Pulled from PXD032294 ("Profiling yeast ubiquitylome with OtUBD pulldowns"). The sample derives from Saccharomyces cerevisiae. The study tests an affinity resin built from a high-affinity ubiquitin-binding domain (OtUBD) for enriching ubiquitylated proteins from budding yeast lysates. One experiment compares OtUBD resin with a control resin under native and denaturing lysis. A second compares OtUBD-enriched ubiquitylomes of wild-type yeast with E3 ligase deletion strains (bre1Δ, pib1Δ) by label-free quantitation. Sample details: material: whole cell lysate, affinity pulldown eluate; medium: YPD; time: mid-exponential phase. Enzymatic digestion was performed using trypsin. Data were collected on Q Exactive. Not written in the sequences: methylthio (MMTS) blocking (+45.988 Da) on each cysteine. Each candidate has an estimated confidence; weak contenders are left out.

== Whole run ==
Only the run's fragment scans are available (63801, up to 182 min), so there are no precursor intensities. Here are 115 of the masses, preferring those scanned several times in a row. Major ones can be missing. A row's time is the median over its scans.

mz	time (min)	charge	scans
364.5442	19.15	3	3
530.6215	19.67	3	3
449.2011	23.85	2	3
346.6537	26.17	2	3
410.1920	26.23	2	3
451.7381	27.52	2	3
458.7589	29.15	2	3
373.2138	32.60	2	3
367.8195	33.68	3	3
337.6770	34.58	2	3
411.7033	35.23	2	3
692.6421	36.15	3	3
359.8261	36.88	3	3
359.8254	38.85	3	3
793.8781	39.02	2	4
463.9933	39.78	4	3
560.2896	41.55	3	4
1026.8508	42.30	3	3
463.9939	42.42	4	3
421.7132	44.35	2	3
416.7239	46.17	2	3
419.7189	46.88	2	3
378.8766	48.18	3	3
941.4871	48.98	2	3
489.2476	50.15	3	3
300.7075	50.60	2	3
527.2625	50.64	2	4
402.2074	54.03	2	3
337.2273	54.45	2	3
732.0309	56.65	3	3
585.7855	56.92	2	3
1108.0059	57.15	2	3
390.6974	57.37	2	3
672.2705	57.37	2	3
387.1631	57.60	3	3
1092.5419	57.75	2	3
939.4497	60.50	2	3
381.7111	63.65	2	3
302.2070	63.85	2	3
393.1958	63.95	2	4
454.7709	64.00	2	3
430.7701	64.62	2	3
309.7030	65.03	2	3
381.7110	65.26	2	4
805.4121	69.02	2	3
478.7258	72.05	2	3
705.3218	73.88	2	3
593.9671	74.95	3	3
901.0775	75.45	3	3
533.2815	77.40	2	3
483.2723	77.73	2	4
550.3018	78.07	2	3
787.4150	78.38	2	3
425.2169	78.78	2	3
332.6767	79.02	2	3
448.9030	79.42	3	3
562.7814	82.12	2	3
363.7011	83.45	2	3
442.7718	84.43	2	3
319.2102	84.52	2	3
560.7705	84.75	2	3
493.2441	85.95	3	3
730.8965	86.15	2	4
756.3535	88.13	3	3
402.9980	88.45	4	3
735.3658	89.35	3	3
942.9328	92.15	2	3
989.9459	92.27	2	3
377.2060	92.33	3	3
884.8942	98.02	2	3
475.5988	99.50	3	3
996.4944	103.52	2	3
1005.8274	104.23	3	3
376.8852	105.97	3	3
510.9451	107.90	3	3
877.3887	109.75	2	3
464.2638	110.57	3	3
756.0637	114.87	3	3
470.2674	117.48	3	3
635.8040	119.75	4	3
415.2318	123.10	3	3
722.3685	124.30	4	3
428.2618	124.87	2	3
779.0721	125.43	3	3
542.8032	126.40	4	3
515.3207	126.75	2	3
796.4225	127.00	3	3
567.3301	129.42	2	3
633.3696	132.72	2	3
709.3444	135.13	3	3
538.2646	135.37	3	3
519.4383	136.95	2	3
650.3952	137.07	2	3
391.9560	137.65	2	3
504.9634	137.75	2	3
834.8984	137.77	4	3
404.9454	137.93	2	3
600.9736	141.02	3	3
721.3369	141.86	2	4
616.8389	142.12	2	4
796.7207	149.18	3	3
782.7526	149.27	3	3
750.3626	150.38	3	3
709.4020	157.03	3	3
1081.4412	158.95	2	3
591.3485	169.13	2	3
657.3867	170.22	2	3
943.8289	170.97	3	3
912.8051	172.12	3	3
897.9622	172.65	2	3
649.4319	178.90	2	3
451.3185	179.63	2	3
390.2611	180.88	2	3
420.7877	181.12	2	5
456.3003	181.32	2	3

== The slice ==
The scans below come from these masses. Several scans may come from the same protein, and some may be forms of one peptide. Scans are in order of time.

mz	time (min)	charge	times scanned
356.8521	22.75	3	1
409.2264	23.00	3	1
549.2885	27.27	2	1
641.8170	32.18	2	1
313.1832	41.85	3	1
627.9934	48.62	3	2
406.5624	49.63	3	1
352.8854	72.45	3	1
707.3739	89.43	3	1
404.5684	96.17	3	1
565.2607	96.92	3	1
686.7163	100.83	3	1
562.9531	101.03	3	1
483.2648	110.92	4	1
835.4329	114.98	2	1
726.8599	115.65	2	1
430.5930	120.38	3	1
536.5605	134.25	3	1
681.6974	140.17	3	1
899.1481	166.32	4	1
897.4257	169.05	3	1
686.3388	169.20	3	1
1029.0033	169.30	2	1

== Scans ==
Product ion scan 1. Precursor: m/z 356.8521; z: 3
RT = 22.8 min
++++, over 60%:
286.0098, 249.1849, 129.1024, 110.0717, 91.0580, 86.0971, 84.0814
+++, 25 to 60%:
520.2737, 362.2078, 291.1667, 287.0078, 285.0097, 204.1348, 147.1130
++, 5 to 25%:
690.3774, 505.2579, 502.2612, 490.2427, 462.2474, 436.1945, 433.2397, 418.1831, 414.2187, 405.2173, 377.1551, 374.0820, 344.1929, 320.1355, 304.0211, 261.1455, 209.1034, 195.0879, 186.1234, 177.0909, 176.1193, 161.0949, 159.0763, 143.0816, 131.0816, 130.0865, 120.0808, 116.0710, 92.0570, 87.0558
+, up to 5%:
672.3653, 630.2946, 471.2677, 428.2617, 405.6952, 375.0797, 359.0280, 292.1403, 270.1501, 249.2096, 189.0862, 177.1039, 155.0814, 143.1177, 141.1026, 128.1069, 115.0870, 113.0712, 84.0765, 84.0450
Assignments: none made
First choice: none found

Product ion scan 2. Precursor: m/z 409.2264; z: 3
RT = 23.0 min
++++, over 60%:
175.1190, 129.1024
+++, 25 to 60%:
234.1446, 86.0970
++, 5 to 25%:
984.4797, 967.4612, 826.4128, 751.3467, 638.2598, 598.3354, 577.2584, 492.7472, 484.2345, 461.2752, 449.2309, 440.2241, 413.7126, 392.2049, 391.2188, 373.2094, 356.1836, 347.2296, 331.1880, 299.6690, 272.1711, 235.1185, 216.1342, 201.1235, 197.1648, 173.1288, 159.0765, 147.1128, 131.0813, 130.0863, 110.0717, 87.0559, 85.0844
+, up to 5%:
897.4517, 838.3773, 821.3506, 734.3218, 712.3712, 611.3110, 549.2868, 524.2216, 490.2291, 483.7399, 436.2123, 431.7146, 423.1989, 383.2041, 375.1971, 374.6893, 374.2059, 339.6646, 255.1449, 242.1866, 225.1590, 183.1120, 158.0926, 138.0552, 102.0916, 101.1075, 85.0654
Assignments:
147.11 → y1 +K
234.14 → y2 +S
347.23 → y3 +I
461.28 → y4 +N
598.34 → y5 +H
299.67 → y5^2
712.37 → y6 +N
826.41 → y7 +N
413.71 → y7^2
897.45 → y8 +A
449.23 → y8^2
984.48 → y9 +S
492.75 → y9^2
549.29 → y10^2 +I
242.19 → b2 +KI
383.20 → b7^2
440.22 → b8^2 +N
129.10 → y1-H2O
130.09 → y1-NH3
216.13 → y2-H2O
967.46 → y9-NH3
483.74 → y9-H2O^2
484.23 → y9-NH3^2
225.16 → b2-NH3
611.31 → b6-NH3
374.69 → b7-NH3^2
431.71 → b8-NH3^2
101.11 → a1
131.08 → int SA-CO
159.08 → int SA
173.13 → int IS-CO
183.11 → int IS-H2O
201.12 → int IS
86.10 → imm. L/I
87.06 → imm. N
110.07 → imm. H
First choice: KISANNHNISK
Probability: 0.99
Close rivals: none in contention
Source protein: Very-long-chain enoyl-CoA reductase (TSC13, Q99190)

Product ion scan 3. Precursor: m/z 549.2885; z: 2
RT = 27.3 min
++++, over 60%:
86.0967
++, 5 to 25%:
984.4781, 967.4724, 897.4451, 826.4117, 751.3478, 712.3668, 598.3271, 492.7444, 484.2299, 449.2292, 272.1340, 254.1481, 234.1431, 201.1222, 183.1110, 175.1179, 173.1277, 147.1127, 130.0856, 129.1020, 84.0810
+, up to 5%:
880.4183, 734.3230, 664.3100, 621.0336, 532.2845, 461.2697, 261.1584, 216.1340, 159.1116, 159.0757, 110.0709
Compared with scan 2, the neutral mass is about 128.09 Da lighter. The peaks in common include scan 2's y4, y5, y6, y7, y8, y8^2, y9 and y9^2.
Assignments:
147.11 → y1 +K
234.14 → y2 +S
461.27 → y4 +NI
598.33 → y5 +H
712.37 → y6 +N
826.41 → y7 +N
897.45 → y8 +A
449.23 → y8^2
984.48 → y9 +S
492.74 → y9^2
201.12 → b2 +IS
751.35 → b7
129.10 → y1-H2O
130.09 → y1-NH3
216.13 → y2-H2O
880.42 → y8-NH3
484.23 → y9-NH3^2
183.11 → b2-H2O
254.15 → b3-H2O
734.32 → b7-NH3
173.13 → a2
159.08 → int SA
84.08 → imm. K-NH3
86.10 → imm. L/I
110.07 → imm. H
First choice: ISANNHNISK
Probability: 0.99
Close rivals: none in contention
Source protein: Very-long-chain enoyl-CoA reductase (TSC13, Q99190)

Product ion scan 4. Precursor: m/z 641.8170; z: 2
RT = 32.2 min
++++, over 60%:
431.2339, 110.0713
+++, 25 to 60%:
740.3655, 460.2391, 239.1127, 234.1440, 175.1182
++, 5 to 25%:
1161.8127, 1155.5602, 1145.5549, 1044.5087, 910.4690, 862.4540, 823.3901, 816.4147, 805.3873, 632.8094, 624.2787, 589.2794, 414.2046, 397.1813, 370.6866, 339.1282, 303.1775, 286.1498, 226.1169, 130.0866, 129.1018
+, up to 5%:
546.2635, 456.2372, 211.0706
Assignments:
234.14 → y2 +SK
460.24 → y4 +PE
589.28 → y5 +E
816.41 → y7 +VQ
1044.51 → y9 +EV
1145.55 → y10 +T
239.11 → b2 +HT
823.39 → b7
129.10 → y1-H2O
130.09 → y1-NH3
805.39 → b7-H2O
632.81 → precursor-H2O^2
110.07 → imm. H
First choice: HTEVVQEPESK
Probability: 0.99
Close rivals: none in contention
Source protein: AP-2 complex subunit beta (APL1, P27351)

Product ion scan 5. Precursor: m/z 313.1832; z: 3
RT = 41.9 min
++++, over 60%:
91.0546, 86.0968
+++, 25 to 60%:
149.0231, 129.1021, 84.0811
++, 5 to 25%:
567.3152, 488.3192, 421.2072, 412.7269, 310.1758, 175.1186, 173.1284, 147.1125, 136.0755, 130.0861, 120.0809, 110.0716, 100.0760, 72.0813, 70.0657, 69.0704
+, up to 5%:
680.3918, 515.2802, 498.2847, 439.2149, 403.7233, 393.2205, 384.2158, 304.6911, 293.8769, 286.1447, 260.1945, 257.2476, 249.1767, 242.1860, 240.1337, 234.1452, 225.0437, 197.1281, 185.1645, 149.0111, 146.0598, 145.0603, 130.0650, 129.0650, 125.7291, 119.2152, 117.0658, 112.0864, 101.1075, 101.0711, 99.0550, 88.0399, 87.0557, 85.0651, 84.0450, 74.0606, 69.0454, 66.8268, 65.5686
Assignments:
147.11 → y1 +K
74.06 → y1^2
310.18 → y2 +Y
439.21 → y3 +E
567.32 → y4 +K
680.39 → y5 +L
384.22 → y6^2 +S
412.73 → y7^2 +G
129.10 → y1-H2O
130.09 → y1-NH3
421.21 → y3-H2O
403.72 → y7-H2O^2
240.13 → b3-H2O
84.05 → imm. E-H2O
84.08 → imm. K-NH3
86.10 → imm. L/I
101.11 → imm. K
136.08 → imm. Y
First choice: IGSLKEYK
Probability: 0.99
Close rivals: none in contention
Source protein: Presequence translocated-associated motor subunit PAM17, mitochondrial (PAM17, P36147)

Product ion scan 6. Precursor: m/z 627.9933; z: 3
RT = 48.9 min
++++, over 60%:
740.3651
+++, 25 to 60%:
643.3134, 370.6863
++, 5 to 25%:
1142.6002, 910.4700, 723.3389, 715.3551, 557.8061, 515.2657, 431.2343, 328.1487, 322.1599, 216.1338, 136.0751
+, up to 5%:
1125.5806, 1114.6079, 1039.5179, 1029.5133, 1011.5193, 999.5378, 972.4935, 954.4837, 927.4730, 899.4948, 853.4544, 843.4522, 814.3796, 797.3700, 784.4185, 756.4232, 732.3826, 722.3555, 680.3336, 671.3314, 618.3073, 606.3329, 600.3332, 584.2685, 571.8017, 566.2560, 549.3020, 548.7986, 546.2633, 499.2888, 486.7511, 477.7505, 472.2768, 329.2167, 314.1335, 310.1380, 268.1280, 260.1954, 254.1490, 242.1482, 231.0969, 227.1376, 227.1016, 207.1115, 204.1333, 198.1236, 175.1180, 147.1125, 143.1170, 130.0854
Assignments: none made
First choice: unassigned

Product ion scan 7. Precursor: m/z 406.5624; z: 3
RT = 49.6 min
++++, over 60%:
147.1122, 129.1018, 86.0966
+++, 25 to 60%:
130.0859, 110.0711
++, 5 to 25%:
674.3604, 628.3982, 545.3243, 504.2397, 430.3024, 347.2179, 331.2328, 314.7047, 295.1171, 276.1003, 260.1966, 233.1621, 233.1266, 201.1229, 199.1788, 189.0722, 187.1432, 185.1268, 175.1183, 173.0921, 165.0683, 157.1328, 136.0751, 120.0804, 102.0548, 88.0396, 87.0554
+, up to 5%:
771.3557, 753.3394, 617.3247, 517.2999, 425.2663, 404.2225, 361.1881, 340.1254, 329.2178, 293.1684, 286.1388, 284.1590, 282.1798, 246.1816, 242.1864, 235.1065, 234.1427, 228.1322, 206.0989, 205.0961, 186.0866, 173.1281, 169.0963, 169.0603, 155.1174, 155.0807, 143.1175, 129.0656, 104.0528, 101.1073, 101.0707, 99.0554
Assignments:
147.11 → y1 +K
260.20 → y2 +I
331.23 → y3 +A
430.30 → y4 +V
545.32 → y5 +D
201.12 → b2 +SL
329.22 → b3 +K
129.10 → y1-H2O
130.09 → y1-NH3
242.19 → y2-H2O
771.36 → b7-NH3
173.13 → a2
286.14 → int DVA
86.10 → imm. L/I
88.04 → imm. D
101.07 → imm. Q
101.11 → imm. K
102.05 → imm. E
First choice: SLKESQDVAIK
Probability: 0.55
Close rivals: KLSTNEDVAIK, probability 0.35
More than one sequence is compatible with the scan.

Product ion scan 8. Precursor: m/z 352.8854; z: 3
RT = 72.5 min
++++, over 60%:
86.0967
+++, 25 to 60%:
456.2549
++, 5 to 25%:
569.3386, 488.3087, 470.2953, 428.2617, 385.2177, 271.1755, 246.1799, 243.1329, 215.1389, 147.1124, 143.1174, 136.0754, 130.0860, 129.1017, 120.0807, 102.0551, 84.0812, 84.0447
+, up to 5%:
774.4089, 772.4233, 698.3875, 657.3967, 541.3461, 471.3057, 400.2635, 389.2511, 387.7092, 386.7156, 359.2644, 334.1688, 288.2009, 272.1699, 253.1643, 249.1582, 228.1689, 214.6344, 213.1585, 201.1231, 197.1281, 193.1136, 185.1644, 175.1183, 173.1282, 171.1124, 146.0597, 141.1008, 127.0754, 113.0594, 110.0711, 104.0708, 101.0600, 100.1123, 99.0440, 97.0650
Assignments:
147.11 → y1 +K
246.18 → y2 +V
359.26 → y3 +I
488.31 → y4 +E
385.22 → b3 +LRD
193.11 → b3^2
456.25 → b4 +A
569.34 → b5 +I
698.39 → b6 +E
129.10 → y1-H2O
130.09 → y1-NH3
228.17 → y2-H2O
470.30 → y4-H2O
253.16 → b2-NH3
428.26 → a4
541.35 → a5
185.16 → int IV-CO
213.16 → int IV
215.14 → int IE-CO
243.13 → int IE
84.04 → imm. E-H2O
84.08 → imm. K-NH3
86.10 → imm. L/I
102.06 → imm. E
First choice: LRDAIEIVK
Probability: 0.99
Close rivals: none in contention
Source protein: Calcium/calmodulin-dependent protein kinase II (CMK2, P22517)

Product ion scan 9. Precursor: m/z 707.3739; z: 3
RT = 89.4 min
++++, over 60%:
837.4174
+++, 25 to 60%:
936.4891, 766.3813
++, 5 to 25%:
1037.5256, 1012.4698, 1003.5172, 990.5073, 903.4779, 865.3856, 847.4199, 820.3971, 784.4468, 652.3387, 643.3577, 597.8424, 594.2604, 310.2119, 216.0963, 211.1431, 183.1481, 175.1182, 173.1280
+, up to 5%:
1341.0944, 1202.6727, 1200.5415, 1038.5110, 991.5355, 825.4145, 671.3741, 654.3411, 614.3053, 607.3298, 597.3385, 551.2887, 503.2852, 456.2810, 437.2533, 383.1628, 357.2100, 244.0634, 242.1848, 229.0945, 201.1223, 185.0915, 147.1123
Assignments:
175.12 → y1 +R
437.25 → y3 +YV
551.29 → y4 +N
652.34 → y5 +T
766.38 → y6 +N
837.42 → y7 +A
936.49 → y8 +V
1037.53 → y9 +T
242.18 → b2 +LK
357.21 → b3 +D
456.28 → b4 +V
671.37 → b6 +TN
784.45 → b7 +I
820.40 → y7-NH3
654.34 → b6-NH3
173.13 → int VT-CO
201.12 → int VT
216.10 → int TN
First choice: LKDVTNIANNTVANTNYVR
Probability: 0.99
Close rivals: none in contention
Source protein: PHO85 cyclin-1 (PCL1, P24867)

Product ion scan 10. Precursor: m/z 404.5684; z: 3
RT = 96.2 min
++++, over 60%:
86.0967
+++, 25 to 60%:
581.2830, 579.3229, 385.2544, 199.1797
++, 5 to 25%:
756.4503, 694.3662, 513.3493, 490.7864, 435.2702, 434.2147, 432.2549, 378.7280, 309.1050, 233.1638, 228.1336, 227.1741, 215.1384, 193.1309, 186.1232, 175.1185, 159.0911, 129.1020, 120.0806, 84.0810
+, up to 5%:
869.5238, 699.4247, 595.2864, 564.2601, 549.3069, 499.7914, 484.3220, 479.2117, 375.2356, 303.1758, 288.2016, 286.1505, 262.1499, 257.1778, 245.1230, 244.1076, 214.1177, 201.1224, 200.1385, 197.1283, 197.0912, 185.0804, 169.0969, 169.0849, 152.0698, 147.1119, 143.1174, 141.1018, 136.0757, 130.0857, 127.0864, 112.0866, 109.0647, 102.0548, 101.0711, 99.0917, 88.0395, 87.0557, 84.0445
Assignments:
175.12 → y1 +R
288.20 → y2 +L
385.25 → y3 +P
193.13 → y3^2
513.35 → y4 +K
257.18 → y4^2
699.42 → y5 +W
756.45 → y6 +G
378.73 → y6^2
435.27 → y7^2 +L
499.79 → y8^2 +E
214.12 → b2 +NV
490.79 → y8-H2O^2
197.09 → b2-NH3
87.06 → a1
186.12 → a2
244.11 → int GW
84.04 → imm. E-H2O
84.08 → imm. K-NH3
86.10 → imm. L/I
102.05 → imm. E
112.09 → imm. R-NH3
159.09 → imm. W
First choice: NVELGWKPLR
Probability: 0.99
Close rivals: none in contention
Source protein: Pre-mRNA-splicing factor SNU114 (SNU114, P36048)

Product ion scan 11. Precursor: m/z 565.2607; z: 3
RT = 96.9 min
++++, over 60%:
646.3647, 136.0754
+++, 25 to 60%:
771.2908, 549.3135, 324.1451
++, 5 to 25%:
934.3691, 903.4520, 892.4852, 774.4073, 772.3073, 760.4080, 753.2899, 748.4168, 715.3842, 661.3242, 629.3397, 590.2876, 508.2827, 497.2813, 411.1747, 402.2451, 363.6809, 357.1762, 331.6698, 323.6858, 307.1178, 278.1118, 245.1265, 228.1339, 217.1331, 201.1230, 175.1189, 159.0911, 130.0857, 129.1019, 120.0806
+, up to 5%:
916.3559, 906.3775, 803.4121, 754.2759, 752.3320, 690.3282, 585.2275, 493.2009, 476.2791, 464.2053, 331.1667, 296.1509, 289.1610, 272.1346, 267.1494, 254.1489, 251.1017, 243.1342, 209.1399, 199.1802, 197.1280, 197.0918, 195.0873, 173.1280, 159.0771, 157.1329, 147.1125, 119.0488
Assignments:
175.12 → y1 +R
289.16 → y2 +N
402.25 → y3 +L
549.31 → y4 +F
646.36 → y5 +P
323.69 → y5^2
760.41 → y6 +N
324.15 → b2 +WH
411.17 → b3 +S
934.37 → b8
272.13 → y2-NH3
629.34 → y5-NH3
464.21 → b4-H2O
753.29 → b7-H2O
916.36 → b8-H2O
296.15 → a2
906.38 → a8
159.08 → int SA
217.13 → int PF-CO
228.13 → int LN
245.13 → int PF
278.11 → int YN
120.08 → imm. F
136.08 → imm. Y
159.09 → imm. W
First choice: WHSASSDYNPFLNR
Probability: 0.99
Close rivals: none in contention
Source protein: Very-long-chain enoyl-CoA reductase (TSC13, Q99190)

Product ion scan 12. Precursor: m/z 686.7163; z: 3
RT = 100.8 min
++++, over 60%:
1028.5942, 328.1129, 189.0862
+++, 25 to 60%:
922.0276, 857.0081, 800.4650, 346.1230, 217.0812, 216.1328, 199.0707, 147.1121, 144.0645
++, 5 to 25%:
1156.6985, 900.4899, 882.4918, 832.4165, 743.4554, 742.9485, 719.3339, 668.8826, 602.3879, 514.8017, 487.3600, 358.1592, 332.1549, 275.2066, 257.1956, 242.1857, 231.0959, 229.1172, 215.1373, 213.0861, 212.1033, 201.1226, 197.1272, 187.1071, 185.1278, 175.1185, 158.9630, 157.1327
Assignments:
147.11 → y1 +K
275.21 → y2 +K
487.36 → y4 +VL
602.39 → y5 +D
1028.59 → y9
514.80 → y9^2
1156.70 → y10 +K
742.95 → y13^2 +LSK
800.47 → y14^2 +D
857.01 → y15^2 +I
217.08 → b2 +DT
346.12 → b3 +E
257.20 → y2-H2O
199.07 → b2-H2O
328.11 → b3-H2O
189.09 → a2
197.13 → int TL-H2O
201.12 → int LS
213.09 → int TE-H2O
215.14 → int TL
216.13 → int SK
229.12 → int ID
231.10 → int TE
242.19 → int LK
358.16 → int EID
743.46 → y13^2 iso1
First choice: DTEIDLSKKPTLDDVLKK
Probability: 0.99
Close rivals: none in contention
Source protein: Very-long-chain enoyl-CoA reductase (TSC13, Q99190)

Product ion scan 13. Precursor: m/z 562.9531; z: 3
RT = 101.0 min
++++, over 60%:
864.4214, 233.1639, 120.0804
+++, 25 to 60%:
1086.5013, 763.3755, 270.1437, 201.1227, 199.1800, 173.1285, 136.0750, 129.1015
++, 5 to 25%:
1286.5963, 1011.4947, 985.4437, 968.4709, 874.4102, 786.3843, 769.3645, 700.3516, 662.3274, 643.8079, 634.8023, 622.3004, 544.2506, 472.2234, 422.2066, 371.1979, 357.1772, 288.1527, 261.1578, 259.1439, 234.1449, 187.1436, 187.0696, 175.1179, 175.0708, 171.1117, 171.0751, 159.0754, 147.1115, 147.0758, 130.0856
Assignments:
147.11 → y1 +K
234.14 → y2 +S
371.20 → y3 +H
622.30 → y6 +GHG
769.36 → y7 +F
985.44 → y9 +SE
1086.50 → y10 +T
1286.60 → y12 +SL
643.81 → y12^2
700.35 → y13^2 +I
175.07 → b2 +SS
288.15 → b3 +L
129.10 → y1-H2O
130.09 → y1-NH3
634.80 → y12-H2O^2
270.14 → b3-H2O
147.08 → a2
120.08 → imm. F
First choice: SSLISLTSEFGHGHSK
Probability: 0.99
Close rivals: none in contention
Source protein: Uncharacterized protein YBR071W (YBR071W, P38243)

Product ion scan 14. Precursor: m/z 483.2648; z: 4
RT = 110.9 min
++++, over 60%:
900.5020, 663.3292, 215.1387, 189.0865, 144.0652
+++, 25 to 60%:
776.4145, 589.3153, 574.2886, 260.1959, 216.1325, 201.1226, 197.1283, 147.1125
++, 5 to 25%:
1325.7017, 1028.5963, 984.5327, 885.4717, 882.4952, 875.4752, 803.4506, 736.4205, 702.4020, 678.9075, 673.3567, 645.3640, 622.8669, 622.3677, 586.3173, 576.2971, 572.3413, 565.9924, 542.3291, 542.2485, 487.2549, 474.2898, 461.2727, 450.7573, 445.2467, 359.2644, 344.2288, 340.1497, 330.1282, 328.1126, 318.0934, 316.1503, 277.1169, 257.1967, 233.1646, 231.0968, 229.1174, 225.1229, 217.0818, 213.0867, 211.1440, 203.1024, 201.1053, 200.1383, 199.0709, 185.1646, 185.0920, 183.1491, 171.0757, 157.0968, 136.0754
Against scan 12, this peptide measures about 128.10 Da lighter. The peaks in common include that scan's b2 and y1. Shifted by that mass, divided by the ion's charge: scan 12's y4 to 359.26 (y3 here), y5 to 474.29 (y4 here), y9 to 900.50 (y8 here), y9^2 to 450.76 (y8^2 here), y10 to 1028.60 (y9 here).
Assignments:
147.11 → y1 +K
260.20 → y2 +L
359.26 → y3 +V
474.29 → y4 +D
589.32 → y5 +D
702.40 → y6 +L
803.45 → y7 +T
900.50 → y8 +P
450.76 → y8^2
1028.60 → y9 +K
622.37 → y11^2 +SK
678.91 → y12^2 +L
736.42 → y13^2 +D
217.08 → b2 +DT
882.50 → y8-H2O
199.07 → b2-H2O
328.11 → b3-H2O
189.09 → a2
316.15 → int DLS
330.13 → int DDV
344.23 → int SKK
542.25 → int PTLDD
622.87 → y11^2 iso1
First choice: DTEIDLSKKPTLDDVLK
Probability: 0.99
Close rivals: none in contention
Source protein: Very-long-chain enoyl-CoA reductase (TSC13, Q99190)

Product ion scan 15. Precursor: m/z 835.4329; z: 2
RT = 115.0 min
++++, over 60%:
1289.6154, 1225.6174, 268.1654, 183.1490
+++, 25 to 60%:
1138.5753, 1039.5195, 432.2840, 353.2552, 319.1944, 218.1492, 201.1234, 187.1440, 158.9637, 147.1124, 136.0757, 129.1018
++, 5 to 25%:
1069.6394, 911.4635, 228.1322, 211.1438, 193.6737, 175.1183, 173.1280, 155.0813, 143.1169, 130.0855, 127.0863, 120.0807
Assignments:
147.11 → y1 +K
218.15 → y2 +A
319.19 → y3 +T
432.28 → y4 +I
911.46 → y8
1039.52 → y9 +Q
1289.62 → y11 +SY
268.17 → b3 +LGP
129.10 → y1-H2O
130.09 → y1-NH3
201.12 → y2-NH3
1225.62 → y11-CH4SO
143.12 → a2
127.09 → int GP-CO
155.08 → int GP
183.15 → int PL-CO
211.14 → int PL
120.08 → imm. F
136.08 → imm. Y
First choice: LGPLSYQNM(ox)AFITAK
Probability: 0.99
Close rivals: none in contention
Source protein: Nucleoporin NUP85 (NUP85, P46673)

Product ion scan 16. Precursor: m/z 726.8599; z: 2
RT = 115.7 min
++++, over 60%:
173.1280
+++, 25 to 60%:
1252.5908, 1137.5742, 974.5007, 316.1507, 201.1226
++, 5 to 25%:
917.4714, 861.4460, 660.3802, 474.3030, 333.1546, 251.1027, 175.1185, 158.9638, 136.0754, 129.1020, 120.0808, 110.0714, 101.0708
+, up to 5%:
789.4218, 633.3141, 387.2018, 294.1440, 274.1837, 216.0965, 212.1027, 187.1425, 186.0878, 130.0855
Assignments:
175.12 → y1 +R
274.18 → y2 +V
474.30 → y4 +SL
660.38 → y5 +W
789.42 → y6 +E
917.47 → y8 +GA
974.50 → y9 +G
1137.57 → y10 +Y
1252.59 → y11 +D
201.12 → b2 +TV
316.15 → b3 +D
173.13 → a2
186.09 → int GGA
387.20 → int WSL
136.08 → imm. Y
First choice: TVDYGGAEWSLVR
Probability: 0.99
Close rivals: none in contention
Source protein: Pre-mRNA-splicing factor SNU114 (SNU114, P36048)

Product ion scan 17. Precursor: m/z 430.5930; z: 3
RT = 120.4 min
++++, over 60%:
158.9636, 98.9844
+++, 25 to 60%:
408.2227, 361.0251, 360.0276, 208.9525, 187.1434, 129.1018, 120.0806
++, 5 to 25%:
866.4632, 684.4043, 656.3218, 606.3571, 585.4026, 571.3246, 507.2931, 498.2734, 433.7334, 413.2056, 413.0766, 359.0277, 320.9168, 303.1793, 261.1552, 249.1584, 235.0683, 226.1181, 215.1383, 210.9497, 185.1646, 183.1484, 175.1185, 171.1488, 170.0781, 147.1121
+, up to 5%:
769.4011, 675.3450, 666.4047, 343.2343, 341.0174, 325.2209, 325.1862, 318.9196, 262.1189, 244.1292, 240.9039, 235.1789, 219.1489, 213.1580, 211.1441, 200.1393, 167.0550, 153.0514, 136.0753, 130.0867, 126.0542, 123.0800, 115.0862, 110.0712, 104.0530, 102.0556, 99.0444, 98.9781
Assignments:
147.11 → y1 +K
261.16 → y2 +N
408.22 → y3 +F
507.29 → y4 +V
606.36 → y5 +V
343.23 → b3 +TKL
571.32 → b5 +PM
684.40 → b6 +I
129.10 → y1-H2O
130.09 → y1-NH3
244.13 → y2-NH3
325.22 → b3-H2O
666.40 → b6-H2O
104.05 → imm. M
120.08 → imm. F
First choice: TKLPMIVVFNK
Probability: 0.99
Close rivals: none in contention
Source protein: GPN-loop GTPase 1 (NPA3, P47122)

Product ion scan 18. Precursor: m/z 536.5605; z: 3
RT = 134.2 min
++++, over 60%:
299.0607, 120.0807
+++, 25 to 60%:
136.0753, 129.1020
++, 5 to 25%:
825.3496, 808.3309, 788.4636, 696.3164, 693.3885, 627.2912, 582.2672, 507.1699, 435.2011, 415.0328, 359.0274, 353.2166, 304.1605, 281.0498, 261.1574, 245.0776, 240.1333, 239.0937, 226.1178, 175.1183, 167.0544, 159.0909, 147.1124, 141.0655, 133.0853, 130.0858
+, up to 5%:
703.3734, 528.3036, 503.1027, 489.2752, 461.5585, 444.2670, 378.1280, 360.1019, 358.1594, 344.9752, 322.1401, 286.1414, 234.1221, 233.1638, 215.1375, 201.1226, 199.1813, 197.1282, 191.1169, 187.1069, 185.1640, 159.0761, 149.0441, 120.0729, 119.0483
Assignments:
175.12 → y1 +R
304.16 → y2 +E
435.20 → y3 +M
582.27 → y4 +F
696.32 → y5 +N
825.35 → y6 +E
378.13 → b3 +FDD
507.17 → b4 +E
808.33 → y6-NH3
358.16 → int DEI
360.10 → int DDE
120.08 → imm. F
136.08 → imm. Y
First choice: FDDEIYENFMER
Probability: 0.99
Close rivals: none in contention
Source protein: Protein PBDC1 homolog (YPL225W, Q08971)

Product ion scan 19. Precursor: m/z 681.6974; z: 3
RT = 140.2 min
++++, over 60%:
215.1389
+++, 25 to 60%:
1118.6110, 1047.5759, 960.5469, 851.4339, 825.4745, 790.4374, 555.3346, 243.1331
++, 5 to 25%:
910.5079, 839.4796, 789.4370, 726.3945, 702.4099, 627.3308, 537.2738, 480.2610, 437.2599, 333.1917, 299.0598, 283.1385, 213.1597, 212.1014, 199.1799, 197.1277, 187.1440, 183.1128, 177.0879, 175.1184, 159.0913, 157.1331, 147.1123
Assignments:
147.11 → y1 +K
333.19 → y2 +W
480.26 → y3 +F
627.33 → y4 +F
726.39 → y5 +V
839.48 → y6 +I
910.51 → y7 +A
851.43 → b8
183.11 → b2-NH3
283.14 → int PNA
159.09 → imm. W
First choice: KAHDIATNPNAAIVFFWK
Probability: 0.90
Close rivals: none in contention
Source protein: Pyridoxamine 5'-phosphate oxidase (PDX3, P38075)

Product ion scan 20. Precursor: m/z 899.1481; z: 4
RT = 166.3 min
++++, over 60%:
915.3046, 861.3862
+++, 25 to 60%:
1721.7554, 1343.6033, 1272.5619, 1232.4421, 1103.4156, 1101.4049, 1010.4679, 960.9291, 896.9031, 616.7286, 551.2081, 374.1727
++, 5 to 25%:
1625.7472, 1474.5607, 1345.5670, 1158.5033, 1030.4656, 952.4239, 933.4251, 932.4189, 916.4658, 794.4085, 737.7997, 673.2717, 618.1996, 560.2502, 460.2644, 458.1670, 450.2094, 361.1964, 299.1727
Assignments: none made
First choice: not identified

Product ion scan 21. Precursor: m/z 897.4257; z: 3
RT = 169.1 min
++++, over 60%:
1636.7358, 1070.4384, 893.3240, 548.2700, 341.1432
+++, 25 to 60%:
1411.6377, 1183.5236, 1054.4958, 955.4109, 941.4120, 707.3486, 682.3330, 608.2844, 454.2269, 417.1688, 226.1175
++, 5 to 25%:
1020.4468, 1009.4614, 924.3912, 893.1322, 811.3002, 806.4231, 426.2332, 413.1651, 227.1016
Assignments:
608.28 → y5
707.35 → y6 +V
806.42 → y7 +V
955.41 → y8 +C
1070.44 → y9 +D
1183.52 → y10 +L
1411.64 → y12 +DI
1636.74 → y14 +PQ
941.41 → b9
1054.50 → b10 +I
811.30 → b8-NH3
924.39 → b9-NH3
226.12 → int PQ
341.14 → int PQD
413.17 → int PAED
454.23 → int IPQD
First choice: NSPAEDDVIIPQDILDCVVTNSMR
Probability: 0.90
Close rivals: none in contention
Source protein: Nucleoporin NUP85 (NUP85, P46673)

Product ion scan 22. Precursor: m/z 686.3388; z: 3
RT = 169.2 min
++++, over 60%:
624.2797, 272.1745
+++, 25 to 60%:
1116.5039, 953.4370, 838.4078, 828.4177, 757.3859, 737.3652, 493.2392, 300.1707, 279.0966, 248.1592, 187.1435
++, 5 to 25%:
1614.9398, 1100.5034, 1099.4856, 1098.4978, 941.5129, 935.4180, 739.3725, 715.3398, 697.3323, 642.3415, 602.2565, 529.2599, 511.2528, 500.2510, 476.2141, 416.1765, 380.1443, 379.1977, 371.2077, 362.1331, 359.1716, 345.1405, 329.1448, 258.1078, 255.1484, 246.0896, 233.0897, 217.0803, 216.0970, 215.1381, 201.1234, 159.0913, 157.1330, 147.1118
Assignments:
147.11 → y1 +K
248.16 → y2 +T
379.20 → y3 +M
493.24 → y4 +N
624.28 → y5 +M
737.37 → y6 +I
838.41 → y7 +T
953.44 → y8 +D
1116.50 → y9 +Y
715.34 → y12^2 +EAI
300.17 → b2 +WL
757.39 → b6
828.42 → b7 +A
941.51 → b8 +I
476.21 → y4-NH3
935.42 → y8-H2O
1098.50 → y9-H2O
1099.49 → y9-NH3
739.37 → b6-H2O
272.17 → a2
187.14 → int TI-CO
201.12 → int IS
215.14 → int TI
216.10 → int SQ
217.08 → int DT
246.09 → int MN
258.11 → int QE
279.10 → int YD
329.14 → int QEA
345.14 → int SQE
359.17 → int IMN
362.13 → int YDT-H2O
380.14 → int YDT
416.18 → int SQEA
159.09 → imm. W
First choice: WLISQEAIYDTIMNMTK
Probability: 0.99
Close rivals: none in contention
Source protein: ATP synthase subunit a (ATP6, P00854)

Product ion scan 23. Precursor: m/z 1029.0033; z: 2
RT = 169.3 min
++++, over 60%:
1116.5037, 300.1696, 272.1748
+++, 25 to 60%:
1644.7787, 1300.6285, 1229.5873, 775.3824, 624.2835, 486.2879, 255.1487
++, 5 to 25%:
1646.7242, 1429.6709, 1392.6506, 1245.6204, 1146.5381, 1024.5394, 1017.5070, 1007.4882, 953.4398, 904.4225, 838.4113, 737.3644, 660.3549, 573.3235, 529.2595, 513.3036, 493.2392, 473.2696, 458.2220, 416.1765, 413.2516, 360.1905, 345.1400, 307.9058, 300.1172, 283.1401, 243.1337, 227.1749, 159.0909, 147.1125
Same neutral mass as scan 22, at another charge and at about the same time. Shared peaks include scan 22's b2, y1, y4, y5, y6, y7, y8 and y9.
Assignments:
147.11 → y1 +K
493.24 → y4 +NMT
624.28 → y5 +M
737.36 → y6 +I
838.41 → y7 +T
953.44 → y8 +D
1116.50 → y9 +Y
1229.59 → y10 +I
1300.63 → y11 +A
1429.67 → y12 +E
1644.78 → y14 +SQ
300.17 → b2 +WL
413.25 → b3 +I
272.17 → a2
227.17 → int LI
345.14 → int SQE
416.18 → int SQEA
458.22 → int ISQE
159.09 → imm. W
First choice: WLISQEAIYDTIMNMTK
Probability: 0.99
Close rivals: none in contention
Source protein: ATP synthase subunit a (ATP6, P00854)

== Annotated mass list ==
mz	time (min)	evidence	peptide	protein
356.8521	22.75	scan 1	not assigned	-
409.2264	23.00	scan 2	KISANNHNISK	TSC13
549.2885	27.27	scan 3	ISANNHNISK	TSC13
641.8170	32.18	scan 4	HTEVVQEPESK	APL1
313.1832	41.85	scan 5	IGSLKEYK	PAM17
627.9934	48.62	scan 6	not assigned	-
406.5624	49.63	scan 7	SLKESQDVAIK (uncertain)	-
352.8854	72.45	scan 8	LRDAIEIVK	CMK2
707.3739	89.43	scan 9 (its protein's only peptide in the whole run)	LKDVTNIANNTVANTNYVR	PCL1 (rests on one peptide)
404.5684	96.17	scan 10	NVELGWKPLR	SNU114
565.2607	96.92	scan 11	WHSASSDYNPFLNR	TSC13
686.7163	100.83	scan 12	DTEIDLSKKPTLDDVLKK	TSC13
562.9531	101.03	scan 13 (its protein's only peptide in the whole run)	SSLISLTSEFGHGHSK	YBR071W (rests on one peptide)
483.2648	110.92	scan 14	DTEIDLSKKPTLDDVLK	TSC13
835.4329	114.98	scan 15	LGPLSYQNM(ox)AFITAK	NUP85
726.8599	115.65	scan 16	TVDYGGAEWSLVR	SNU114
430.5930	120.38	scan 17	TKLPMIVVFNK	NPA3
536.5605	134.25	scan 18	FDDEIYENFMER	YPL225W
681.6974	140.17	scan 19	KAHDIATNPNAAIVFFWK	PDX3
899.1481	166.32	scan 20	not assigned	-
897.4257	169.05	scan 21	NSPAEDDVIIPQDILDCVVTNSMR	NUP85
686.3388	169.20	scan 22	WLISQEAIYDTIMNMTK	ATP6
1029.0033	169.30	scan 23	WLISQEAIYDTIMNMTK	ATP6

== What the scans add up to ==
- Scans 2, 3, 11, 12 and 14: 5 peptides of Very-long-chain enoyl-CoA reductase (TSC13, Q99190). These scans cover residues 14-41 and 115-128 of its 310 residues.
- Scans 10 and 16: 2 peptides of Pre-mRNA-splicing factor SNU114 (SNU114, P36048). These scans cover residues 167-176 and 475-487 of its 1008 residues.
- Scans 15 and 21: 2 peptides of Nucleoporin NUP85 (NUP85, P46673). These scans cover residues 71-85 and 598-621 of its 744 residues.